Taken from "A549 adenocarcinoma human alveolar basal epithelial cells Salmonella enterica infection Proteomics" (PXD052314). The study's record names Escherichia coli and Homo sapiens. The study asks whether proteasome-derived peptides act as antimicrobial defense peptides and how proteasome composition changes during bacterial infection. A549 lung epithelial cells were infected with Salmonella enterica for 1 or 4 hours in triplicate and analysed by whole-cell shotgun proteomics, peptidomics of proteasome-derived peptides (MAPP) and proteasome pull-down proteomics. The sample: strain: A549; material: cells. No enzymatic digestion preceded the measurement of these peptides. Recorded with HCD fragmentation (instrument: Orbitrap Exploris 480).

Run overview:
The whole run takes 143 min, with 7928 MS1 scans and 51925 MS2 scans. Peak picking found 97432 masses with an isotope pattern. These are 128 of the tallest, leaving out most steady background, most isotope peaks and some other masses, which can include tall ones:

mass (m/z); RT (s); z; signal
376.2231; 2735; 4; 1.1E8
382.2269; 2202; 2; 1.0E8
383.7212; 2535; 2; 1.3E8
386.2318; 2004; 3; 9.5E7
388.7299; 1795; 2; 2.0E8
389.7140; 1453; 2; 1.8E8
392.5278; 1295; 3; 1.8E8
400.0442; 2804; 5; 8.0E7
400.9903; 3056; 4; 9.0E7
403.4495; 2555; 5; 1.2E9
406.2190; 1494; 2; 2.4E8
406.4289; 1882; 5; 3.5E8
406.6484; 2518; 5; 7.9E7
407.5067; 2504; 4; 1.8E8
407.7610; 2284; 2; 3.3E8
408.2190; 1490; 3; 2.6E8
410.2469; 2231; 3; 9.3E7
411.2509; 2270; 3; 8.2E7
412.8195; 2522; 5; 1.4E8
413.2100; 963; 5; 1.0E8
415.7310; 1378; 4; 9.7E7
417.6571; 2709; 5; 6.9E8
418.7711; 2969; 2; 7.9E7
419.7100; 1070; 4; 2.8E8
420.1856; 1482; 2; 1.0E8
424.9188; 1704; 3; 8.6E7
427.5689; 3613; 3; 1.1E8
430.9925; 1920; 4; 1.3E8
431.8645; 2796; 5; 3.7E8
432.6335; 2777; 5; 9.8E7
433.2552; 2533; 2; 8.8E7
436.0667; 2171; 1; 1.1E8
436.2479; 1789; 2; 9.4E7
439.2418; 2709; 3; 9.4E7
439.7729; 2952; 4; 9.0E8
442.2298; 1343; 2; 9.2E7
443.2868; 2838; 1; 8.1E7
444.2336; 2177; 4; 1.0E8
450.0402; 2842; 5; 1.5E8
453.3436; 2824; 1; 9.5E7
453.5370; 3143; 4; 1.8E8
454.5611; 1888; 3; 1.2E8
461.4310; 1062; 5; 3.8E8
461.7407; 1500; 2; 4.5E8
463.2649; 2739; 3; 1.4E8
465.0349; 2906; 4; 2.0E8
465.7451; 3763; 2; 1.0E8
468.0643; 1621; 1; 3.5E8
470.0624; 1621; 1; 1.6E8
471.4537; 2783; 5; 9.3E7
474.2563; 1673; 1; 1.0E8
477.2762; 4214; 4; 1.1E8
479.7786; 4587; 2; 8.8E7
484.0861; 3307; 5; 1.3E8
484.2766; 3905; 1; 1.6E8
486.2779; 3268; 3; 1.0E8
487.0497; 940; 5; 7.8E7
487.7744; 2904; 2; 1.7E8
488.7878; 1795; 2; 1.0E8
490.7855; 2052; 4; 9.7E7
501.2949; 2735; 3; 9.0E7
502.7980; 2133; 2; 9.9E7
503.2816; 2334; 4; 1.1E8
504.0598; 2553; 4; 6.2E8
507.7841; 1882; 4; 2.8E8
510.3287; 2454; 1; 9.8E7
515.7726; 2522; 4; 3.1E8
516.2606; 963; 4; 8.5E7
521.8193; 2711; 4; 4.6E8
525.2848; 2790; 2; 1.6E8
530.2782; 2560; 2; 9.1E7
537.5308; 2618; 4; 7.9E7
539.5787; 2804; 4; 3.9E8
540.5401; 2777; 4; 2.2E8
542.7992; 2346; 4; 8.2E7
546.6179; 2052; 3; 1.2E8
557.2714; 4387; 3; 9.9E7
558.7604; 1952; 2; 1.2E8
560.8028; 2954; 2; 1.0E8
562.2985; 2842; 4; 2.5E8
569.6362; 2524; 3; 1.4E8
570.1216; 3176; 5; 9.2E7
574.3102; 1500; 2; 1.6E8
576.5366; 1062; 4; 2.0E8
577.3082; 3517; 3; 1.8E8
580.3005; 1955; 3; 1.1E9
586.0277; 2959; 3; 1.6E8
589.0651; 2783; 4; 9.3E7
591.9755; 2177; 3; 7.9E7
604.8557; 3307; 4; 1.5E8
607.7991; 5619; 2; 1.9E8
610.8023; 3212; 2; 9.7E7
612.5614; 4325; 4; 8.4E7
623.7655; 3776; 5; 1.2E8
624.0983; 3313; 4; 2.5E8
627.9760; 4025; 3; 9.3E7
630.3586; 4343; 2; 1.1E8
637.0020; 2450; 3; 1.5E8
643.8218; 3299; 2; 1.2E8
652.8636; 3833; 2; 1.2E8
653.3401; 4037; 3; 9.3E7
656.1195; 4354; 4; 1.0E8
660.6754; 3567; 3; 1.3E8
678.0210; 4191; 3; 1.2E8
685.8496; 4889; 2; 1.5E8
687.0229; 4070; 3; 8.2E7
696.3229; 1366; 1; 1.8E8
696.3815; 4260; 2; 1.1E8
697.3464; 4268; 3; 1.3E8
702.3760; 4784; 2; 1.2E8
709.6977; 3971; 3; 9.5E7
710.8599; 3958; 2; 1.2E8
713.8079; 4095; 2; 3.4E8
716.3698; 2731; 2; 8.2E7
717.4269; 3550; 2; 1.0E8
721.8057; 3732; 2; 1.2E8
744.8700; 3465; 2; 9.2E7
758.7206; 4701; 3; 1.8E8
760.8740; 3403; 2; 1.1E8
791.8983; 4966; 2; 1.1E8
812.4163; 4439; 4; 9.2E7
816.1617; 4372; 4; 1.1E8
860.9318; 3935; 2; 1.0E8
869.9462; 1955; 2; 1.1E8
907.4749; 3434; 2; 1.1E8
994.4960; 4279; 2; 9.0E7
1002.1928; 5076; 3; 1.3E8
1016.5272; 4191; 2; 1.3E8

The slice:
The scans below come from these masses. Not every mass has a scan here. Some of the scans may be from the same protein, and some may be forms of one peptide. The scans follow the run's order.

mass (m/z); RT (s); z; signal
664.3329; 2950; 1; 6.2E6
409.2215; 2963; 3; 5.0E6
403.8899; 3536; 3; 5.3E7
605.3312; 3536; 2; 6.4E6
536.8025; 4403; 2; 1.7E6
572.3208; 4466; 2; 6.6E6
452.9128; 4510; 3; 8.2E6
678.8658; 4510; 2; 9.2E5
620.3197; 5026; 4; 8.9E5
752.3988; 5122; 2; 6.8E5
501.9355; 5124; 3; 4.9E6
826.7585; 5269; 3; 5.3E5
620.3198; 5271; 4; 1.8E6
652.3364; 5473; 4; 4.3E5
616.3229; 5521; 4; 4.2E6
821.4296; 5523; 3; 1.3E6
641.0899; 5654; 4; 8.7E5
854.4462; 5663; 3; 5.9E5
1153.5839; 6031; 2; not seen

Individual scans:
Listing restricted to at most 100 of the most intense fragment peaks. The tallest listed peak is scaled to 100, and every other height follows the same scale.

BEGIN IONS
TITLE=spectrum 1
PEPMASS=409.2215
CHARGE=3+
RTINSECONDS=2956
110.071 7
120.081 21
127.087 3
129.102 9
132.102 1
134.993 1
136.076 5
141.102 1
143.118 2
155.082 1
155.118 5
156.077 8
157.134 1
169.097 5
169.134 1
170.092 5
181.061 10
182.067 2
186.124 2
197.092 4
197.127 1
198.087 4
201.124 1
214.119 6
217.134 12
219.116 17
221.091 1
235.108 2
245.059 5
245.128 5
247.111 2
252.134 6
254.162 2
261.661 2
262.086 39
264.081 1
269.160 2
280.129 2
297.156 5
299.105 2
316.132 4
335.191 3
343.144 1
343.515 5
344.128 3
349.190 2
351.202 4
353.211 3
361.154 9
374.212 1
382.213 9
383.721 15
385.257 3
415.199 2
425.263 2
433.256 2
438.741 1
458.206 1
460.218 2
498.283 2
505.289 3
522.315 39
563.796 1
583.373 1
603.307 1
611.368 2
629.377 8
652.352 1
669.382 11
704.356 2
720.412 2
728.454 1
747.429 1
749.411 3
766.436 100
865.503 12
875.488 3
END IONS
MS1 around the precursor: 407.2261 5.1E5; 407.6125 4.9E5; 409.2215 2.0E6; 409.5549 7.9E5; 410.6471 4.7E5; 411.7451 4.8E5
Peak assignments:
ion	m/z
immonium H	110.07
immonium F	120.08
y1	156.08
VP-28 internal	169.13
a2	186.12
b2-17	197.09
VP internal	197.13
b2	214.12
PF-28 internal	217.13
M[Oxidation]V-28 internal	219.12
PF internal	245.13
M[Oxidation]V internal	247.11
PR internal	254.16
y4(2+)	261.66
NM[Oxidation] internal	262.09
y2	269.16
b3-64	297.16
y5(2+)	335.19
b3-18	343.14
b3-17	344.13
b3	361.15
y6(2+)	383.72
y3	425.26
y7(2+)	433.26
NM[Oxidation]VP internal	458.21
b4	460.22
PFPR internal	498.28
y4-17	505.29
y4	522.32
y9(2+)	563.80
PFPRL internal	611.37
y5-17	652.35
y5	669.38
y6-17	749.41
y6	766.44
y7	865.50
Best hit: VNM[Oxidation]VPFPRLH - 0.99
From: Tubulin beta chain (TUBB, P07437) (or a close relative)

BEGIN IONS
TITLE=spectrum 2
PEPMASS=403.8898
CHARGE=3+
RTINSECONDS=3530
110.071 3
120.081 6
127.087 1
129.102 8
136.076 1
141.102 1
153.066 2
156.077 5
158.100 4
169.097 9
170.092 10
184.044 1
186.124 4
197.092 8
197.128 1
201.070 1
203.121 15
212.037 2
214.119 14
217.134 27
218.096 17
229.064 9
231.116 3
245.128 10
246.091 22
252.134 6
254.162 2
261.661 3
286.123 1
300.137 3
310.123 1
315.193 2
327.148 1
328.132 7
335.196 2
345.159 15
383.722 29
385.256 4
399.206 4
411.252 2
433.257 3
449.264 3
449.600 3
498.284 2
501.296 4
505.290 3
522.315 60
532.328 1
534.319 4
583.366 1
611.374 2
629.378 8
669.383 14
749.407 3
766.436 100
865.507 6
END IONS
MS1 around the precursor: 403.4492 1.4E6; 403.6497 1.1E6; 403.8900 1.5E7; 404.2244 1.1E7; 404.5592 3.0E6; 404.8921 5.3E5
Compared with scan 1, the neutral mass is about 16.00 Da lighter. Shared peaks include that scan's y4, y4(2+), y5, y5(2+), y6, y6(2+), y7 and y7(2+). Shifted by that mass: that scan's b3 to 345.16.
Peak assignments:
ion	m/z
immonium H	110.07
immonium F	120.08
y1	156.08
a2	186.12
b2-17	197.09
VP internal	197.13
MV-28 internal	203.12
b2	214.12
PF-28 internal	217.13
NM-28 internal	218.10
MV internal	231.12
PF internal	245.13
NM internal	246.09
PR internal	254.16
y4(2+)	261.66
b3-18	327.15
b3-17	328.13
y5(2+)	335.20
b3	345.16
y6(2+)	383.72
y7(2+)	433.26
PFPR internal	498.28
y4-17	505.29
y4	522.32
y5	669.38
y6-17	749.41
y6	766.44
y7	865.51
Best hit: VNMVPFPRLH - 0.99
From: Tubulin beta chain (TUBB, P07437) (or a close relative)

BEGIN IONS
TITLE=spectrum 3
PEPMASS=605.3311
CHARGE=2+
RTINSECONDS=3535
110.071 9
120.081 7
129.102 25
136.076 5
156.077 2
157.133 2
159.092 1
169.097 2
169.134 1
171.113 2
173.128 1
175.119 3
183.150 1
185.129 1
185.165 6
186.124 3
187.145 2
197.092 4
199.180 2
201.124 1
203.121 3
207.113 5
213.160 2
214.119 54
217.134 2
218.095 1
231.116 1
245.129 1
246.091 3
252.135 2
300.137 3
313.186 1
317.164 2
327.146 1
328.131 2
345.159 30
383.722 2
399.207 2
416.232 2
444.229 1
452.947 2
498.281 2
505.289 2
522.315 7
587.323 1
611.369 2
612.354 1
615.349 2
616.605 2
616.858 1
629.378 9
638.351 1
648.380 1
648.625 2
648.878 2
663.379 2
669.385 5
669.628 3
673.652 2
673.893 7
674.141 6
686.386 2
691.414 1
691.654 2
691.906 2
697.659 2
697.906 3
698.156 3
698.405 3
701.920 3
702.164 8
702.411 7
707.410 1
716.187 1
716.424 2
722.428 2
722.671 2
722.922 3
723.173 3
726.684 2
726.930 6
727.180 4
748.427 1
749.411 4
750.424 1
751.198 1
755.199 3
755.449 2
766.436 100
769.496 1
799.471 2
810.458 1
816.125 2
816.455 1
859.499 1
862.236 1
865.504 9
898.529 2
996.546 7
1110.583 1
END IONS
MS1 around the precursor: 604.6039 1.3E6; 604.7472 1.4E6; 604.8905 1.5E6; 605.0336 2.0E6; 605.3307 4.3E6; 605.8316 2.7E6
The same neutral mass as scan 2, in a different charge state and at about the same time. The peaks in common include that scan's b2, b3, y1, y4, y5, y6, y6(2+) and y7.
Peak assignments:
ion	m/z
immonium H	110.07
immonium F	120.08
y1	156.08
a2	186.12
b2-17	197.09
MV-28 internal	203.12
b2	214.12
PF-28 internal	217.13
NM-28 internal	218.10
MV internal	231.12
PF internal	245.13
NM internal	246.09
a3	317.16
b3-18	327.15
b3-17	328.13
b3	345.16
y6(2+)	383.72
a4	416.23
b4	444.23
PFPR internal	498.28
y4-17	505.29
y4	522.32
PFPRL internal	611.37
y5	669.39
y6-17	749.41
y6	766.44
y7	865.50
y8	996.55
y9	1110.58
Best hit: VNMVPFPRLH - 0.99
From: Tubulin beta chain (TUBB, P07437) (or a close relative)

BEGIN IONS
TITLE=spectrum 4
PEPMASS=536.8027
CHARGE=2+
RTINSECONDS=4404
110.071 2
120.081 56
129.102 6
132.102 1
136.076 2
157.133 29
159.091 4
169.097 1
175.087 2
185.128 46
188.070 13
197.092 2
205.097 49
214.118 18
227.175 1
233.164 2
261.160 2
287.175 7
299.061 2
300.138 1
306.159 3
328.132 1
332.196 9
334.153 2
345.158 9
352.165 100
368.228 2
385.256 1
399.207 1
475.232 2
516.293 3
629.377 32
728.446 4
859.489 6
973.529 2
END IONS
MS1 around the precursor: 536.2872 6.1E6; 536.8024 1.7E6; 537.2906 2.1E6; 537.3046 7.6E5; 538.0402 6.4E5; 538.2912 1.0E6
Relative to scan 2, this peptide measures about 137.06 Da lighter. Recurring here: scan 2's b2 and b3. Shifted by that mass: scan 2's y4 to 385.26 (y3 here), y6 to 629.38 (y5 here), y7 to 728.45 (y6 here).
Peak assignments:
ion	m/z
immonium F	120.08
y1	132.10
b2-17	197.09
b2	214.12
b3-17	328.13
b3	345.16
y3-17	368.23
y3	385.26
y5	629.38
y6	728.45
y7	859.49
y8	973.53
Best hit: VNMVPFPRL - 0.99
From: Tubulin beta chain (TUBB, P07437) (or a close relative)

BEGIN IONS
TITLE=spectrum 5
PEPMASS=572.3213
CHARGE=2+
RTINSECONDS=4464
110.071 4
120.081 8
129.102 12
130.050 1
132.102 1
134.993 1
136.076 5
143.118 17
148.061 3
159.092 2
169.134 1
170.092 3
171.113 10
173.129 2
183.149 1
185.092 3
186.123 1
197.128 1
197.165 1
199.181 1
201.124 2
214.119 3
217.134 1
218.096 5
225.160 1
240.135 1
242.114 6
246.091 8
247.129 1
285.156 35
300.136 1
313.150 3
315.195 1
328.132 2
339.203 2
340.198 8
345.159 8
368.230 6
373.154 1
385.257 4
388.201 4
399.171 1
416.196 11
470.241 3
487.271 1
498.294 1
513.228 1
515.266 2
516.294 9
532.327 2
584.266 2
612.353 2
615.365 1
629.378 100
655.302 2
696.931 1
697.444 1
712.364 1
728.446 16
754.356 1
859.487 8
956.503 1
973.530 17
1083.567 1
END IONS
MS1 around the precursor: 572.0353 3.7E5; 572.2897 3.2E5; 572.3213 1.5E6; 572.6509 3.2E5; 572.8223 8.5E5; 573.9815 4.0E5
Against scan 4, the neutral mass is about 71.04 Da heavier. Shared peaks include scan 4's y1, y3, y5, y6, y7 and y8. Shifted by that mass: scan 4's b2 to 285.16 (b3 here), b3 to 416.20 (b4 here).
Peak assignments:
ion	m/z
immonium F	120.08
y1	132.10
a2	143.12
VP-28 internal	169.13
b2	171.11
VN-28 internal	186.12
VP internal	197.13
VN internal	214.12
NM-28 internal	218.10
NM internal	246.09
b3	285.16
y5(2+)	315.20
VNM internal	345.16
y3-17	368.23
y3	385.26
a4	388.20
b4-17	399.17
b4	416.20
y8(2+)	487.27
b5	515.27
y4	532.33
y5-17	612.35
y5	629.38
y6	728.45
y7	859.49
y8-17	956.50
y8	973.53
Best hit: AVNMVPFPRL - 0.99
From: Tubulin beta chain (TUBB, P07437) (or a close relative)

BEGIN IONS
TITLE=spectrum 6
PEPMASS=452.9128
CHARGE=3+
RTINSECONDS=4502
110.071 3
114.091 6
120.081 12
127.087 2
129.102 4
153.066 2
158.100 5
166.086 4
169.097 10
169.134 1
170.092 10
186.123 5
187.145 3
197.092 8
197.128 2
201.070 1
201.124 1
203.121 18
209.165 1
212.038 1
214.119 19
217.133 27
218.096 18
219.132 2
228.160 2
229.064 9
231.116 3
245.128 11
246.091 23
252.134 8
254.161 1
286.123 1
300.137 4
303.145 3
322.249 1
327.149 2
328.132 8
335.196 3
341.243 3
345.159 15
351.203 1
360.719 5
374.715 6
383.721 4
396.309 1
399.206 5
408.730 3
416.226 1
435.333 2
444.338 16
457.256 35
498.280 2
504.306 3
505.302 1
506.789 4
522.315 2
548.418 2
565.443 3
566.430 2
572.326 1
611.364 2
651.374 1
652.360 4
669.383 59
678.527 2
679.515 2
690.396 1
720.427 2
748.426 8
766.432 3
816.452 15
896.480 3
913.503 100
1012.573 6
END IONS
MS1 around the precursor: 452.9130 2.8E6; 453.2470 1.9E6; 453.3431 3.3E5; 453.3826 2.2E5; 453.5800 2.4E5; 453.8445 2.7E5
Against scan 3, this peptide measures about 147.07 Da heavier. Shared peaks include that scan's b2 and b3. Shifted by that mass, divided by the ion's charge: scan 3's y1 to 303.15 (y2 here), y4 to 669.38 (y5 here), y5 to 816.45 (y6 here), y6 to 913.50 (y7 here), y6(2+) to 457.26 (y7(2+) here).
Peak assignments:
ion	m/z
immonium H	110.07
immonium F	120.08
y1	166.09
VP-28 internal	169.13
a2	186.12
b2-17	197.09
VP internal	197.13
MV-28 internal	203.12
b2	214.12
PF-28 internal	217.13
NM-28 internal	218.10
MV internal	231.12
PF internal	245.13
NM internal	246.09
PR internal	254.16
y2	303.15
b3-18	327.15
b3-17	328.13
y5(2+)	335.20
b3	345.16
y6(2+)	408.73
y3	416.23
y7(2+)	457.26
y8-17(2+)	498.28
PRLH internal	504.31
y8(2+)	506.79
y4	572.33
PFPRL internal	611.36
y5-17	652.36
y5	669.38
PFPRLH internal	748.43
y6	816.45
y7-17	896.48
y7	913.50
y8	1012.57
Best hit: VNMVPFPRLHF - 0.99
From: Tubulin beta chain (TUBB, P07437) (or a close relative)

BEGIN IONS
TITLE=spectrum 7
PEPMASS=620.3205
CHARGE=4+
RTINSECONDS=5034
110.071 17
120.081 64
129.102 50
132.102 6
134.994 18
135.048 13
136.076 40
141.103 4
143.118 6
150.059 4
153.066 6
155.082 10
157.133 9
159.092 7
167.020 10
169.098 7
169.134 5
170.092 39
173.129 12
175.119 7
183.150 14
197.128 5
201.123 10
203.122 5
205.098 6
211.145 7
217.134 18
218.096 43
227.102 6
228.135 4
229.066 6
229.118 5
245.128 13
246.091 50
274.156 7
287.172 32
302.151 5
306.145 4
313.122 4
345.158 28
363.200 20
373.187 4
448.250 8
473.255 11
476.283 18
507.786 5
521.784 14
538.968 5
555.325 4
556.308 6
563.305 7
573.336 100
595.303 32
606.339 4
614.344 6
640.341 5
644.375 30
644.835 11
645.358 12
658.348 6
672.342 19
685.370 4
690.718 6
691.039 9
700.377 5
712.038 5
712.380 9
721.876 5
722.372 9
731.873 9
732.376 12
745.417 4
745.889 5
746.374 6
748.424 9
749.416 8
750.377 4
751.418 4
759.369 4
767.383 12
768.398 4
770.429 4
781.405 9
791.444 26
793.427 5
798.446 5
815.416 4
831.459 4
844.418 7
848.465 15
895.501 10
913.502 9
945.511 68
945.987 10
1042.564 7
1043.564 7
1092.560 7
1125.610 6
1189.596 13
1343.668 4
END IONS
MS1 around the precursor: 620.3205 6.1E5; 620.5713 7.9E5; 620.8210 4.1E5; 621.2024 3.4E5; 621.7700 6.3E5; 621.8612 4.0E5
Peak assignments:
ion	m/z
immonium H	110.07
immonium F	120.08
AP-28 internal	141.10
PG internal	155.08
AP internal	169.10
VP-28 internal	169.13
y1	175.12
PL-28 internal	183.15
VP internal	197.13
GF internal	205.10
PL internal	211.15
a2	218.10
b2-17	229.07
y2-17	245.13
b2	246.09
y5(2+)	287.17
PGF internal	302.15
b3	345.16
y3	363.20
PGFA internal	373.19
y9(2+)	473.26
y4	476.28
y5-18	555.33
y5-17	556.31
y5	573.34
y6	644.38
y18(3+)	712.04
PFPRLH internal	748.42
b12(2+)	767.38
y7	791.44
PRLHFF internal	798.45
b14(2+)	844.42
y8	848.47
y9	945.51
Best hit: NMVPFPRLHFFM[Oxidation]PGFAPLTSR - 0.99
From: Tubulin beta chain (TUBB, P07437) (or a close relative)

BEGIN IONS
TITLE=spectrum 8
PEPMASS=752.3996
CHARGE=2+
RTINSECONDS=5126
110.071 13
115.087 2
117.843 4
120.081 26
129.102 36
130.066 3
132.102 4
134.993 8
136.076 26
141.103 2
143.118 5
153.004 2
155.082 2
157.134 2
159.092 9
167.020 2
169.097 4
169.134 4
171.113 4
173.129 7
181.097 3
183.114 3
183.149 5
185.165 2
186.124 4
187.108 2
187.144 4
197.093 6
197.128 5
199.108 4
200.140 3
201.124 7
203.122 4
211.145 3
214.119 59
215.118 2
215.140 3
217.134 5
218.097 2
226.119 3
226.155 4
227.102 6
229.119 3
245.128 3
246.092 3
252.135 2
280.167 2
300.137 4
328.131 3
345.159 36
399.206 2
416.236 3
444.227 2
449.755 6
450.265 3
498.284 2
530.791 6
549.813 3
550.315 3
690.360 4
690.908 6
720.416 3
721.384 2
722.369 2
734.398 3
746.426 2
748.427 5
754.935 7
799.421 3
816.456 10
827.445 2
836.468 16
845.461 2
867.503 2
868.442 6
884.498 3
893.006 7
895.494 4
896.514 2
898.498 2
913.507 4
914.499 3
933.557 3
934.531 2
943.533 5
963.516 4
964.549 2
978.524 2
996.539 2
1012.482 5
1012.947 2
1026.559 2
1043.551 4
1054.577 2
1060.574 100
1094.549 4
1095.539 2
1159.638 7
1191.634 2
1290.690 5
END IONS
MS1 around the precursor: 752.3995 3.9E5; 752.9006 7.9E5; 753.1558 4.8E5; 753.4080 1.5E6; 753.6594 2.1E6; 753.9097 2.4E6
Compared with scan 6, the neutral mass is about 147.07 Da heavier. The peaks in common include that scan's b2 and b3. Moved by the same mass, divided by the ion's charge: that scan's y5 to 816.46 (y6 here), y6 to 963.52 (y7 here), y7 to 1060.57 (y8 here), y7(2+) to 530.79 (y8(2+) here), y8 to 1159.64 (y9 here).
Peak assignments:
ion	m/z
immonium H	110.07
immonium F	120.08
VP-28 internal	169.13
a2	186.12
b2-17	197.09
VP internal	197.13
b2	214.12
PF-28 internal	217.13
NM-28 internal	218.10
PF internal	245.13
NM internal	246.09
b3-17	328.13
b3	345.16
a4	416.24
b4	444.23
PFPR internal	498.28
y8(2+)	530.79
PFPRLH internal	748.43
y6-17	799.42
y6	816.46
y7	963.52
y8-17	1043.55
b9	1054.58
y8	1060.57
y9	1159.64
b10	1191.63
y10	1290.69
Best hit: VNMVPFPRLHFF - 0.99
From: Tubulin beta chain (TUBB, P07437) (or a close relative)

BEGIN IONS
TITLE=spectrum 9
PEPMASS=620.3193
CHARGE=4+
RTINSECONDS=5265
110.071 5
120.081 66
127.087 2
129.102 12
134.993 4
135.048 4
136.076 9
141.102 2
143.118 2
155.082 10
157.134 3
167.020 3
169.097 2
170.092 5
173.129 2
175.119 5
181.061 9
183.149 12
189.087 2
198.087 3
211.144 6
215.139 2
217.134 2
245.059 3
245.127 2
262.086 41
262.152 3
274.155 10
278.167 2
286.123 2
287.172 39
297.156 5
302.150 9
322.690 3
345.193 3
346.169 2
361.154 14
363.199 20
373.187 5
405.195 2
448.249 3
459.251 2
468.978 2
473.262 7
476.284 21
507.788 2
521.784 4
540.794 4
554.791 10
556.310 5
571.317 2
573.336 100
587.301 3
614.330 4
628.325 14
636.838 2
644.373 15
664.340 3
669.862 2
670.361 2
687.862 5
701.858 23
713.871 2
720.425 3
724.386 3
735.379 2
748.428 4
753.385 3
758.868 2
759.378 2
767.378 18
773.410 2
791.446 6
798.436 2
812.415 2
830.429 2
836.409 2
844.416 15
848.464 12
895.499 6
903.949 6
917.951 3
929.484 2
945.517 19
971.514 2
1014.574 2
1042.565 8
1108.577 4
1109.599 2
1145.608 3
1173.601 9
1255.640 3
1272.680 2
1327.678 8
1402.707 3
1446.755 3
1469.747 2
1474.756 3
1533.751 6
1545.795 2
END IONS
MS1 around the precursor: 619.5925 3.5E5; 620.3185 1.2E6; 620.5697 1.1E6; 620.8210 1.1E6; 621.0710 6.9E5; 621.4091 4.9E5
Same precursor as scan 7, but 4 min later. A modification may sit on another residue here, which would move the fragments between the two sites. Recurring here: that scan's y4, y5, y5(2+), y6, y7, y8, y9 and y9(2+).
Peak assignments:
ion	m/z
immonium H	110.07
immonium F	120.08
PG-28 internal	127.09
AP-28 internal	141.10
PG internal	155.08
AP internal	169.10
y1	175.12
PL-28 internal	183.15
TS internal	189.09
b2-64	198.09
PL internal	211.14
LT internal	215.14
b2-17	245.06
y2-17	245.13
b2	262.09
y2	262.15
y5-18(2+)	278.17
MPG internal	286.12
y5(2+)	287.17
b3-64	297.16
PGF internal	302.15
y6(2+)	322.69
y3-17	346.17
b3	361.15
y3	363.20
PGFA internal	373.19
y9(2+)	473.26
y4	476.28
b9(2+)	554.79
y5-17	556.31
y5	573.34
b10(2+)	628.33
y6	644.37
b11(2+)	701.86
PFPRLH internal	748.43
b12-17(2+)	758.87
b12(2+)	767.38
y7	791.45
PRLHFF internal	798.44
b14(2+)	844.42
y8	848.46
b15(2+)	917.95
y9	945.52
b8	971.51
b9	1108.58
y20-18(2+)	1173.60
b10	1255.64
b11	1402.71
b12-64	1469.75
b12	1533.75
Best hit: NM[Oxidation]VPFPRLHFFMPGFAPLTSR - 0.99
From: Tubulin beta chain (TUBB, P07437) (or a close relative)

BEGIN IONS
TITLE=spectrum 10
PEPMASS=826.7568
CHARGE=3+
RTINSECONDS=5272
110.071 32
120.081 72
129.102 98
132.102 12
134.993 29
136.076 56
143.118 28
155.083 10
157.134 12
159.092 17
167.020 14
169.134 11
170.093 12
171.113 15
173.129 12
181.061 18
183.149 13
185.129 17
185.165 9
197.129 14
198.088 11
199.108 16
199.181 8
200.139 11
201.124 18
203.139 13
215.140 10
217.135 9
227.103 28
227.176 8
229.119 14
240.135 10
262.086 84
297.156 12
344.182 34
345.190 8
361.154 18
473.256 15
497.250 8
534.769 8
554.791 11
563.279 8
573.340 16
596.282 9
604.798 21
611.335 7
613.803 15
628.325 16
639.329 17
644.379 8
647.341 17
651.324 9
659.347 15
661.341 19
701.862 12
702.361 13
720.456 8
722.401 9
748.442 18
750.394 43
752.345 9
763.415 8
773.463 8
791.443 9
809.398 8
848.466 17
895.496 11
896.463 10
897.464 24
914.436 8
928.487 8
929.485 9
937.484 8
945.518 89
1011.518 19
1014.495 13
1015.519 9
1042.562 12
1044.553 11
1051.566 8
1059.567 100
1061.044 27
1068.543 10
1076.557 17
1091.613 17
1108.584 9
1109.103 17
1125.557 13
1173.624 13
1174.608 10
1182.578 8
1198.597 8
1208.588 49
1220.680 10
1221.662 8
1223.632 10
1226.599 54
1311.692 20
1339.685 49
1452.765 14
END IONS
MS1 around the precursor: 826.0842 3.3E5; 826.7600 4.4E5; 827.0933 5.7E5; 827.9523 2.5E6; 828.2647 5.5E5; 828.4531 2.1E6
Same neutral mass as scan 9, at another charge and at about the same time. Shared peaks include scan 9's b10(2+), b11(2+), y5, y6, y7, y8, y9 and y9(2+).
Peak assignments:
ion	m/z
immonium H	110.07
immonium F	120.08
b2-64	198.09
b2	262.09
b3-64	297.16
y3-18	345.19
b3	361.15
y9(2+)	473.26
b9(2+)	554.79
y5	573.34
b10(2+)	628.33
y6	644.38
b11(2+)	701.86
b11(2+) 13C	702.36
y7	791.44
y8	848.47
y9-17	928.49
y9-17 13C	929.49
y16(2+)	937.48
y9	945.52
y18(2+)	1059.57
y10	1076.56
b9	1108.58
y19(2+)	1109.10
y20-18(2+)	1173.62
y11	1223.63
Best hit: NM[Oxidation]VPFPRLHFFMPGFAPLTSR - 0.99
From: Tubulin beta chain (TUBB, P07437) (or a close relative)

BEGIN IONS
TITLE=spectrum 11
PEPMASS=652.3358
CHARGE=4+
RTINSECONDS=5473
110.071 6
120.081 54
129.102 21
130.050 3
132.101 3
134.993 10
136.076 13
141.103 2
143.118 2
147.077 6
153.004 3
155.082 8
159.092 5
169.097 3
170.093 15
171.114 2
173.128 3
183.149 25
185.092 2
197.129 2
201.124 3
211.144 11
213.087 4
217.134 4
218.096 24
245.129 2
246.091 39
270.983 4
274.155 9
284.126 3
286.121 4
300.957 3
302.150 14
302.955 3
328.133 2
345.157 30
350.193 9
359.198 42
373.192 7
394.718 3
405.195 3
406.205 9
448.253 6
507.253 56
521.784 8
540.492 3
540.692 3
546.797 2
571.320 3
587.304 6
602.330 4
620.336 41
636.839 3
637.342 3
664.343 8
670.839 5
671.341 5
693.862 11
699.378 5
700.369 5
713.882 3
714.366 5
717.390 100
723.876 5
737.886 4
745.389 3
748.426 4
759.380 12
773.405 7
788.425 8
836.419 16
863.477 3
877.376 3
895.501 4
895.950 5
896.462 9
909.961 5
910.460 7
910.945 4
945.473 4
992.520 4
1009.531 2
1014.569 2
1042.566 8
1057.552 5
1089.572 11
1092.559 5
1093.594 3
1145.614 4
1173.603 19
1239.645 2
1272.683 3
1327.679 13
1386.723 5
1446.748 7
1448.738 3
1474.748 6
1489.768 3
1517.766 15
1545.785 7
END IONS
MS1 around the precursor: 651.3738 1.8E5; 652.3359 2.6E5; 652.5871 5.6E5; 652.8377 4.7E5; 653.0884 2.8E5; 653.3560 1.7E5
Peak assignments:
ion	m/z
immonium H	110.07
immonium F	120.08
AP-28 internal	141.10
PG internal	155.08
AP internal	169.10
PL-28 internal	183.15
VP internal	197.13
PL internal	211.14
a2	218.10
y5-18(2+)	245.13
b2	246.09
MPG internal	286.12
y3-17	302.15
b3-17	328.13
b3	345.16
y7-18(2+)	350.19
y7(2+)	359.20
y8(2+)	394.72
y4	406.21
y5	507.25
b9(2+)	546.80
y6-18	602.33
y6	620.34
b11(2+)	693.86
y7-18	699.38
y7-17	700.37
y7	717.39
PFPRLH internal	748.43
b12(2+)	759.38
y8	788.43
b14(2+)	836.42
b15(2+)	909.96
b15(2+) 13C	910.46
b16(2+)	945.47
y10	992.52
y18(2+)	1009.53
y11	1089.57
b10	1239.65
b11	1386.72
a12	1489.77
b12	1517.77
Best hit: NMVPFPRLHFFMPGFAPLTSRGS - 0.99
From: Tubulin beta chain (TUBB, P07437) (or a close relative)

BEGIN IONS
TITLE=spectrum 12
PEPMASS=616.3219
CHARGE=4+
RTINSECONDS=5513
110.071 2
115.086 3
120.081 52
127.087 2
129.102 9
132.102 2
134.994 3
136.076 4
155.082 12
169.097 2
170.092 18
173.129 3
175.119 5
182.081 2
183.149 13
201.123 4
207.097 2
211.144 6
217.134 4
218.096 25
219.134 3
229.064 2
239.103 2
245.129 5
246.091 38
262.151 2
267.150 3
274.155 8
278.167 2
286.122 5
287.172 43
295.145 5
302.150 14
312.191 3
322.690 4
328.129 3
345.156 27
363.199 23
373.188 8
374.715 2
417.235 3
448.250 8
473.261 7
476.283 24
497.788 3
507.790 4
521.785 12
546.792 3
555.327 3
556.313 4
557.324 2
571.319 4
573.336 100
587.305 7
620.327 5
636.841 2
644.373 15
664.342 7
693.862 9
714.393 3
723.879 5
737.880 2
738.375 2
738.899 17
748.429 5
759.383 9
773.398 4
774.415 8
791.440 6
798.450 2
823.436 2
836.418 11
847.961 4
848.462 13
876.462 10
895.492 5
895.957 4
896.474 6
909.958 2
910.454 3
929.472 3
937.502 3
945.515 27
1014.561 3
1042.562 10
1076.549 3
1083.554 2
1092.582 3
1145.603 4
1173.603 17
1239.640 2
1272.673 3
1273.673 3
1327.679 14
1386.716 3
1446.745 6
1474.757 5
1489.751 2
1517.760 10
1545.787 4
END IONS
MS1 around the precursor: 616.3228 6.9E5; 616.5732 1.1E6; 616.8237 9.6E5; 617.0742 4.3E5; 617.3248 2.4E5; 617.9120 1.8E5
Against scan 9, the neutral mass is about 15.99 Da lighter. Recurring here: that scan's y5, y5(2+), y6, y6(2+), y7, y8, y9 and y9(2+). Shifted by that mass, divided by the ion's charge: scan 9's b2 to 246.09, b3 to 345.16, b9 to 1092.58, b9(2+) to 546.79, b10 to 1239.64.
Peak assignments:
ion	m/z
immonium H	110.07
immonium F	120.08
PG-28 internal	127.09
PG internal	155.08
AP internal	169.10
y1	175.12
PL-28 internal	183.15
PL internal	211.14
PF-28 internal	217.13
a2	218.10
b2-17	229.06
PF internal	245.13
b2	246.09
y2	262.15
FF-28 internal	267.15
y5-18(2+)	278.17
MPG internal	286.12
y5(2+)	287.17
FF internal	295.15
PGF internal	302.15
PLT internal	312.19
y6(2+)	322.69
b3-17	328.13
b3	345.16
y3	363.20
PGFA internal	373.19
y9(2+)	473.26
y4	476.28
b9(2+)	546.79
y5-18	555.33
y5-17	556.31
y5	573.34
b10(2+)	620.33
y6	644.37
b11(2+)	693.86
PFPRLH internal	748.43
b12(2+)	759.38
y7-17	774.42
y7	791.44
b14(2+)	836.42
y8	848.46
b15(2+)	909.96
b15(2+) 13C	910.45
y16(2+)	937.50
y9	945.52
y10	1076.55
b9	1092.58
b10	1239.64
b11	1386.72
y13-18	1489.75
b12	1517.76
Best hit: NMVPFPRLHFFMPGFAPLTSR - 0.99
From: Tubulin beta chain (TUBB, P07437) (or a close relative)

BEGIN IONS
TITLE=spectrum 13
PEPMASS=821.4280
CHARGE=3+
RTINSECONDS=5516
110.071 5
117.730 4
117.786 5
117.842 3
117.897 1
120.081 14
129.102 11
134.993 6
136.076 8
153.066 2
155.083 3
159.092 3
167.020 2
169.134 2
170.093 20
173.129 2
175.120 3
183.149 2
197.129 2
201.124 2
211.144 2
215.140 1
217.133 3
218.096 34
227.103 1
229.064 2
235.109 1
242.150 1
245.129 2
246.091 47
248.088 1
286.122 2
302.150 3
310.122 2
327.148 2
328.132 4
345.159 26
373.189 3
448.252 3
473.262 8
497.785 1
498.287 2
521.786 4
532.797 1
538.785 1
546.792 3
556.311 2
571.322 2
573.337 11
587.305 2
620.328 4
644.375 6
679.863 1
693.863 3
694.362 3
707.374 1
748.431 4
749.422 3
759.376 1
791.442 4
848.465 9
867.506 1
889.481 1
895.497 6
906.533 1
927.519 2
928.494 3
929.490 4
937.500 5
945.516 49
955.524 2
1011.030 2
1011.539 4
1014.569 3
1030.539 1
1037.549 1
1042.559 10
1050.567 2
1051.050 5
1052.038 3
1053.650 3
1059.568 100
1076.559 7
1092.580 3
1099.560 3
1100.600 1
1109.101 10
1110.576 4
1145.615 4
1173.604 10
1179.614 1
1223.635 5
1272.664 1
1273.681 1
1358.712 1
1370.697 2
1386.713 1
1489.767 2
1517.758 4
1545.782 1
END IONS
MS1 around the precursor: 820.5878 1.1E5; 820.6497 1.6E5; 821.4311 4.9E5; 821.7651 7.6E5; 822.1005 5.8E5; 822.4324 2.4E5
The same neutral mass as scan 12, at another charge and at about the same time. The peaks in common include scan 12's y5, y6, y7, y8, y9, y9(2+), y10 and y16(2+).
Peak assignments:
ion	m/z
immonium H	110.07
immonium F	120.08
PG internal	155.08
VP-28 internal	169.13
y1	175.12
PL-28 internal	183.15
VP internal	197.13
PL internal	211.14
LT internal	215.14
a2	218.10
b2-17	229.06
y2-17	245.13
b2	246.09
MPG internal	286.12
PGF internal	302.15
b3-18	327.15
b3-17	328.13
b3	345.16
PGFA internal	373.19
y9(2+)	473.26
PFPR internal	498.29
y10(2+)	538.79
b9(2+)	546.79
y5-17	556.31
y5	573.34
b10(2+)	620.33
y6	644.38
b11(2+)	693.86
b11(2+) 13C	694.36
PFPRLH internal	748.43
b12(2+)	759.38
y7	791.44
y8	848.47
a8	927.52
y9-17	928.49
y16(2+)	937.50
y9	945.52
b8	955.52
y17(2+)	1011.03
y17(2+) 13C	1011.54
y18-17(2+)	1051.05
y18(2+)	1059.57
y10	1076.56
b9	1092.58
y19(2+)	1109.10
y11	1223.64
y12	1370.70
b11	1386.71
a12	1489.77
b12	1517.76
Best hit: NMVPFPRLHFFMPGFAPLTSR - 0.99
From: Tubulin beta chain (TUBB, P07437) (or a close relative)

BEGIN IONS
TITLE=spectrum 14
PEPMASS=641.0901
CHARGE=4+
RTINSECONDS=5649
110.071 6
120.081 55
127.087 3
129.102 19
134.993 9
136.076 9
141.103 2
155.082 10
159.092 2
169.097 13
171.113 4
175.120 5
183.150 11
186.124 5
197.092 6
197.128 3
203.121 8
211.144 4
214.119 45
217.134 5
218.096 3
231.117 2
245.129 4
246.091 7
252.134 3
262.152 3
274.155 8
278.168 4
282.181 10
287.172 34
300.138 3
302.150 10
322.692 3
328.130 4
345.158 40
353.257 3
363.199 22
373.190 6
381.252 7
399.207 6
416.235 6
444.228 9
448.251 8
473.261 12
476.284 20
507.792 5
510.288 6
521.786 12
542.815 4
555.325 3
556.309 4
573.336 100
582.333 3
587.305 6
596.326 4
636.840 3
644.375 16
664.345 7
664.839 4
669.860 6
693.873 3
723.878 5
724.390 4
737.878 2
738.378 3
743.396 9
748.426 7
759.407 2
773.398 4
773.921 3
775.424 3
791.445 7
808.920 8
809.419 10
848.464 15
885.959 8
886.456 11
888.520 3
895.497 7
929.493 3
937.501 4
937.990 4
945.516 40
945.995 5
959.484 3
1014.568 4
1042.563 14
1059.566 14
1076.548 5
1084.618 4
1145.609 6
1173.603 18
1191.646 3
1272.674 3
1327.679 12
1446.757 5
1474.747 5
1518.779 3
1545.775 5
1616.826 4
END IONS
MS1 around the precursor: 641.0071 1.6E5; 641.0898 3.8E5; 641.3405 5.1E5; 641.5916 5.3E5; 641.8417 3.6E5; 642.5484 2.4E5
Compared with scan 13, this peptide measures about 99.07 Da heavier. Recurring here: that scan's y6, y7, y8, y9, y9(2+), y10, y16(2+) and y18(2+). Shifted by that mass, divided by the ion's charge: scan 13's b2 to 345.16 (b3 here), b3 to 444.23 (b4 here), b9 to 1191.65 (b10 here), b9(2+) to 596.33 (b10(2+) here), b10(2+) to 669.86 (b11(2+) here).
Peak assignments:
ion	m/z
immonium H	110.07
immonium F	120.08
PG-28 internal	127.09
AP-28 internal	141.10
PG internal	155.08
AP internal	169.10
y1	175.12
PL-28 internal	183.15
a2	186.12
b2-17	197.09
VP internal	197.13
MV-28 internal	203.12
PL internal	211.14
b2	214.12
NM-28 internal	218.10
MV internal	231.12
y2-17	245.13
NM internal	246.09
y2	262.15
y5-18(2+)	278.17
APL internal	282.18
y5(2+)	287.17
PGF internal	302.15
y6(2+)	322.69
b3-17	328.13
b3	345.16
y3	363.20
PGFA internal	373.19
a4	416.24
b4	444.23
y9(2+)	473.26
y4	476.28
y5-18	555.33
y5-17	556.31
y5	573.34
b10(2+)	596.33
parent-17(4+)	636.84
y6	644.38
b11(2+)	669.86
b12(2+)	743.40
PFPRLH internal	748.43
y7	791.45
b13(2+)	808.92
b13(2+) 13C	809.42
y8	848.46
b15(2+)	885.96
b15(2+) 13C	886.46
y16(2+)	937.50
y9	945.52
b16(2+)	959.48
y18(2+)	1059.57
y10	1076.55
b10	1191.65
b13	1616.83
Best hit: VNMVPFPRLHFFMPGFAPLTSR - 0.99
From: Tubulin beta chain (TUBB, P07437) (or a close relative)

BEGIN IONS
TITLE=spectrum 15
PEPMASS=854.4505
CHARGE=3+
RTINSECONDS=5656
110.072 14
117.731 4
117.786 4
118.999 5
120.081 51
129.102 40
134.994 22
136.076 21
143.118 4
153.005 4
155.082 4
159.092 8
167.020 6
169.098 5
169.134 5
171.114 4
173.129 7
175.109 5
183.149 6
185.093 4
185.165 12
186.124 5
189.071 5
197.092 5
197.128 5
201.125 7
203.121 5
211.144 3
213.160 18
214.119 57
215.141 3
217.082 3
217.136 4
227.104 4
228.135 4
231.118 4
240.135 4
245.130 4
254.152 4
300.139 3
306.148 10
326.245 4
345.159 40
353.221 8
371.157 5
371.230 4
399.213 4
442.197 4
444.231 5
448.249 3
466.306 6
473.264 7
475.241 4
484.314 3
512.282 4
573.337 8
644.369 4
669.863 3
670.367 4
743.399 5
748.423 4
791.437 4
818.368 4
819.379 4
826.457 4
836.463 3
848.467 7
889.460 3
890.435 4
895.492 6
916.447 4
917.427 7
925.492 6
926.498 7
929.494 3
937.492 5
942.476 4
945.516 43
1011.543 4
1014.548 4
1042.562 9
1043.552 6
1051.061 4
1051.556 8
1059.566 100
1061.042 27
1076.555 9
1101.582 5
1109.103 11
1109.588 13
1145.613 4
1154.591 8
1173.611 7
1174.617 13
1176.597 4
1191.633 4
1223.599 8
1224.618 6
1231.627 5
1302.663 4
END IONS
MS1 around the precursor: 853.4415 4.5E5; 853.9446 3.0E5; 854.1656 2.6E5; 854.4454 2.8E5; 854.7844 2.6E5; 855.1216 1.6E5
Same neutral mass as scan 14, in a different charge state and at about the same time. Recurring here: scan 14's y6, y7, y8, y9, y9(2+), y10, y16(2+) and y18(2+).
Peak assignments:
ion	m/z
immonium H	110.07
immonium F	120.08
PG internal	155.08
AP internal	169.10
VP-28 internal	169.13
PL-28 internal	183.15
a2	186.12
b2-17	197.09
VP internal	197.13
MV-28 internal	203.12
PL internal	211.14
b2	214.12
LT internal	215.14
PF-28 internal	217.14
MV internal	231.12
PF internal	245.13
b3	345.16
b4	444.23
y9(2+)	473.26
MVPF internal	475.24
y5	573.34
y6	644.37
b11(2+)	669.86
b11(2+) 13C	670.37
b12(2+)	743.40
PFPRLH internal	748.42
y7	791.44
y8	848.47
y16(2+)	937.49
y9	945.52
b18(2+)	1043.55
y18-17(2+)	1051.06
y18-17(2+) 13C	1051.56
y18(2+)	1059.57
y10	1076.56
y19(2+)	1109.10
y20(2+)	1174.62
b10	1191.63
y21(2+)	1231.63
Best hit: VNMVPFPRLHFFMPGFAPLTSR - 0.99
From: Tubulin beta chain (TUBB, P07437) (or a close relative)

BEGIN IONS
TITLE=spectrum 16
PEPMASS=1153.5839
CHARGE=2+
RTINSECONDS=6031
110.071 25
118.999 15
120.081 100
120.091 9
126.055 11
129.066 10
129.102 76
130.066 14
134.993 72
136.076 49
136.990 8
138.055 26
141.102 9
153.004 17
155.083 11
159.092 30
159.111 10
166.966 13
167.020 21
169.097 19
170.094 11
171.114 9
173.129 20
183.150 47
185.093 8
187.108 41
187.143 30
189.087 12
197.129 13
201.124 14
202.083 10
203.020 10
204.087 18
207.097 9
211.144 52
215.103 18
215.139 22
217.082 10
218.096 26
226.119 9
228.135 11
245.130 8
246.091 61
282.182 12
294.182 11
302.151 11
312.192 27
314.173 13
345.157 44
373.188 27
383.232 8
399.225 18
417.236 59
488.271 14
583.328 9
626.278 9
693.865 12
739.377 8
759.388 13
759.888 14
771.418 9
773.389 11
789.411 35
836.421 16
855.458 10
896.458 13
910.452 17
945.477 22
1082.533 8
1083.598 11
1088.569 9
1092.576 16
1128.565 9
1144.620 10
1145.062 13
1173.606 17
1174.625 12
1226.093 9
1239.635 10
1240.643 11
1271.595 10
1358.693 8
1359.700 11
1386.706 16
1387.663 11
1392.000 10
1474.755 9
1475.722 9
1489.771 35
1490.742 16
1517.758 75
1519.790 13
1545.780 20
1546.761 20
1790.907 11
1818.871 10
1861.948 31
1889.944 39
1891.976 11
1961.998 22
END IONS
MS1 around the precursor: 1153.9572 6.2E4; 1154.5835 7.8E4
Compared with scan 12, this peptide measures about 156.11 Da lighter. The peaks in common include that scan's b3, b9, b10, b11, b11(2+), b12, b12(2+) and b14(2+). Moved by the same mass: that scan's y3 to 207.10 (y2 here), y5 to 417.24 (y4 here), y6 to 488.27 (y5 here), y9 to 789.41 (y8 here).
Peak assignments:
ion	m/z
immonium H	110.07
immonium F	120.08
y2-18	189.09
y2	207.10
a2	218.10
b2	246.09
APL internal	282.18
PLT-18 internal	294.18
PGF internal	302.15
PLT internal	312.19
b3	345.16
PGFA internal	373.19
APLT internal	383.23
y4-18	399.23
y4	417.24
y5	488.27
b11(2+)	693.87
b12(2+)	759.39
b12(2+) 13C	759.89
y8-18	771.42
y8	789.41
b14(2+)	836.42
b16(2+)	945.48
b9	1092.58
parent-17(2+)	1145.06
b10	1239.64
b10 13C	1240.64
b11	1386.71
b12	1517.76
a15	1790.91
b15	1818.87
a16	1861.95
b16	1889.94
y17	1962.00
Best hit: NMVPFPRLHFFMPGFAPLTS - 0.99
From: Tubulin beta chain (TUBB, P07437) (or a close relative)

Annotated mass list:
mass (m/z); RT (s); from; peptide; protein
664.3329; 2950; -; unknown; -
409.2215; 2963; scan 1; VNM[Oxidation]VPFPRLH; TUBB (or a close relative)
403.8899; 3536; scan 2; VNMVPFPRLH; TUBB (or a close relative)
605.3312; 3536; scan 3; VNMVPFPRLH; TUBB (or a close relative)
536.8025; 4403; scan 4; VNMVPFPRL; TUBB (or a close relative)
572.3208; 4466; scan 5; AVNMVPFPRL; TUBB (or a close relative)
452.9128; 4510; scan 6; VNMVPFPRLHF; TUBB (or a close relative)
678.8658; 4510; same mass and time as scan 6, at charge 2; VNMVPFPRLHF; TUBB (or a close relative)
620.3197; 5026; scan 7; NMVPFPRLHFFM[Oxidation]PGFAPLTSR; TUBB (or a close relative)
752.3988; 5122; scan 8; VNMVPFPRLHFF; TUBB (or a close relative)
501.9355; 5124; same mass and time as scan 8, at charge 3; VNMVPFPRLHFF; TUBB (or a close relative)
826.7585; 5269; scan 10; NM[Oxidation]VPFPRLHFFMPGFAPLTSR; TUBB (or a close relative)
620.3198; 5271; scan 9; NM[Oxidation]VPFPRLHFFMPGFAPLTSR; TUBB (or a close relative)
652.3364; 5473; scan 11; NMVPFPRLHFFMPGFAPLTSRGS; TUBB (or a close relative)
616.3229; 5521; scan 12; NMVPFPRLHFFMPGFAPLTSR; TUBB (or a close relative)
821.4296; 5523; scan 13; NMVPFPRLHFFMPGFAPLTSR; TUBB (or a close relative)
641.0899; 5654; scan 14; VNMVPFPRLHFFMPGFAPLTSR; TUBB (or a close relative)
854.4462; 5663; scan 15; VNMVPFPRLHFFMPGFAPLTSR; TUBB (or a close relative)
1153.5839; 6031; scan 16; NMVPFPRLHFFMPGFAPLTS; TUBB (or a close relative)

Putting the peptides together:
- Scans 1, 2, 3, 4, 5, 6, 7, 8, 9, 10, 11, 12, 13, 14, 15 and 16: 9 peptides of Tubulin beta chain (TUBB, P07437). These scans cover residues 254-278 of its 444 residues. Each could also come from a close relative.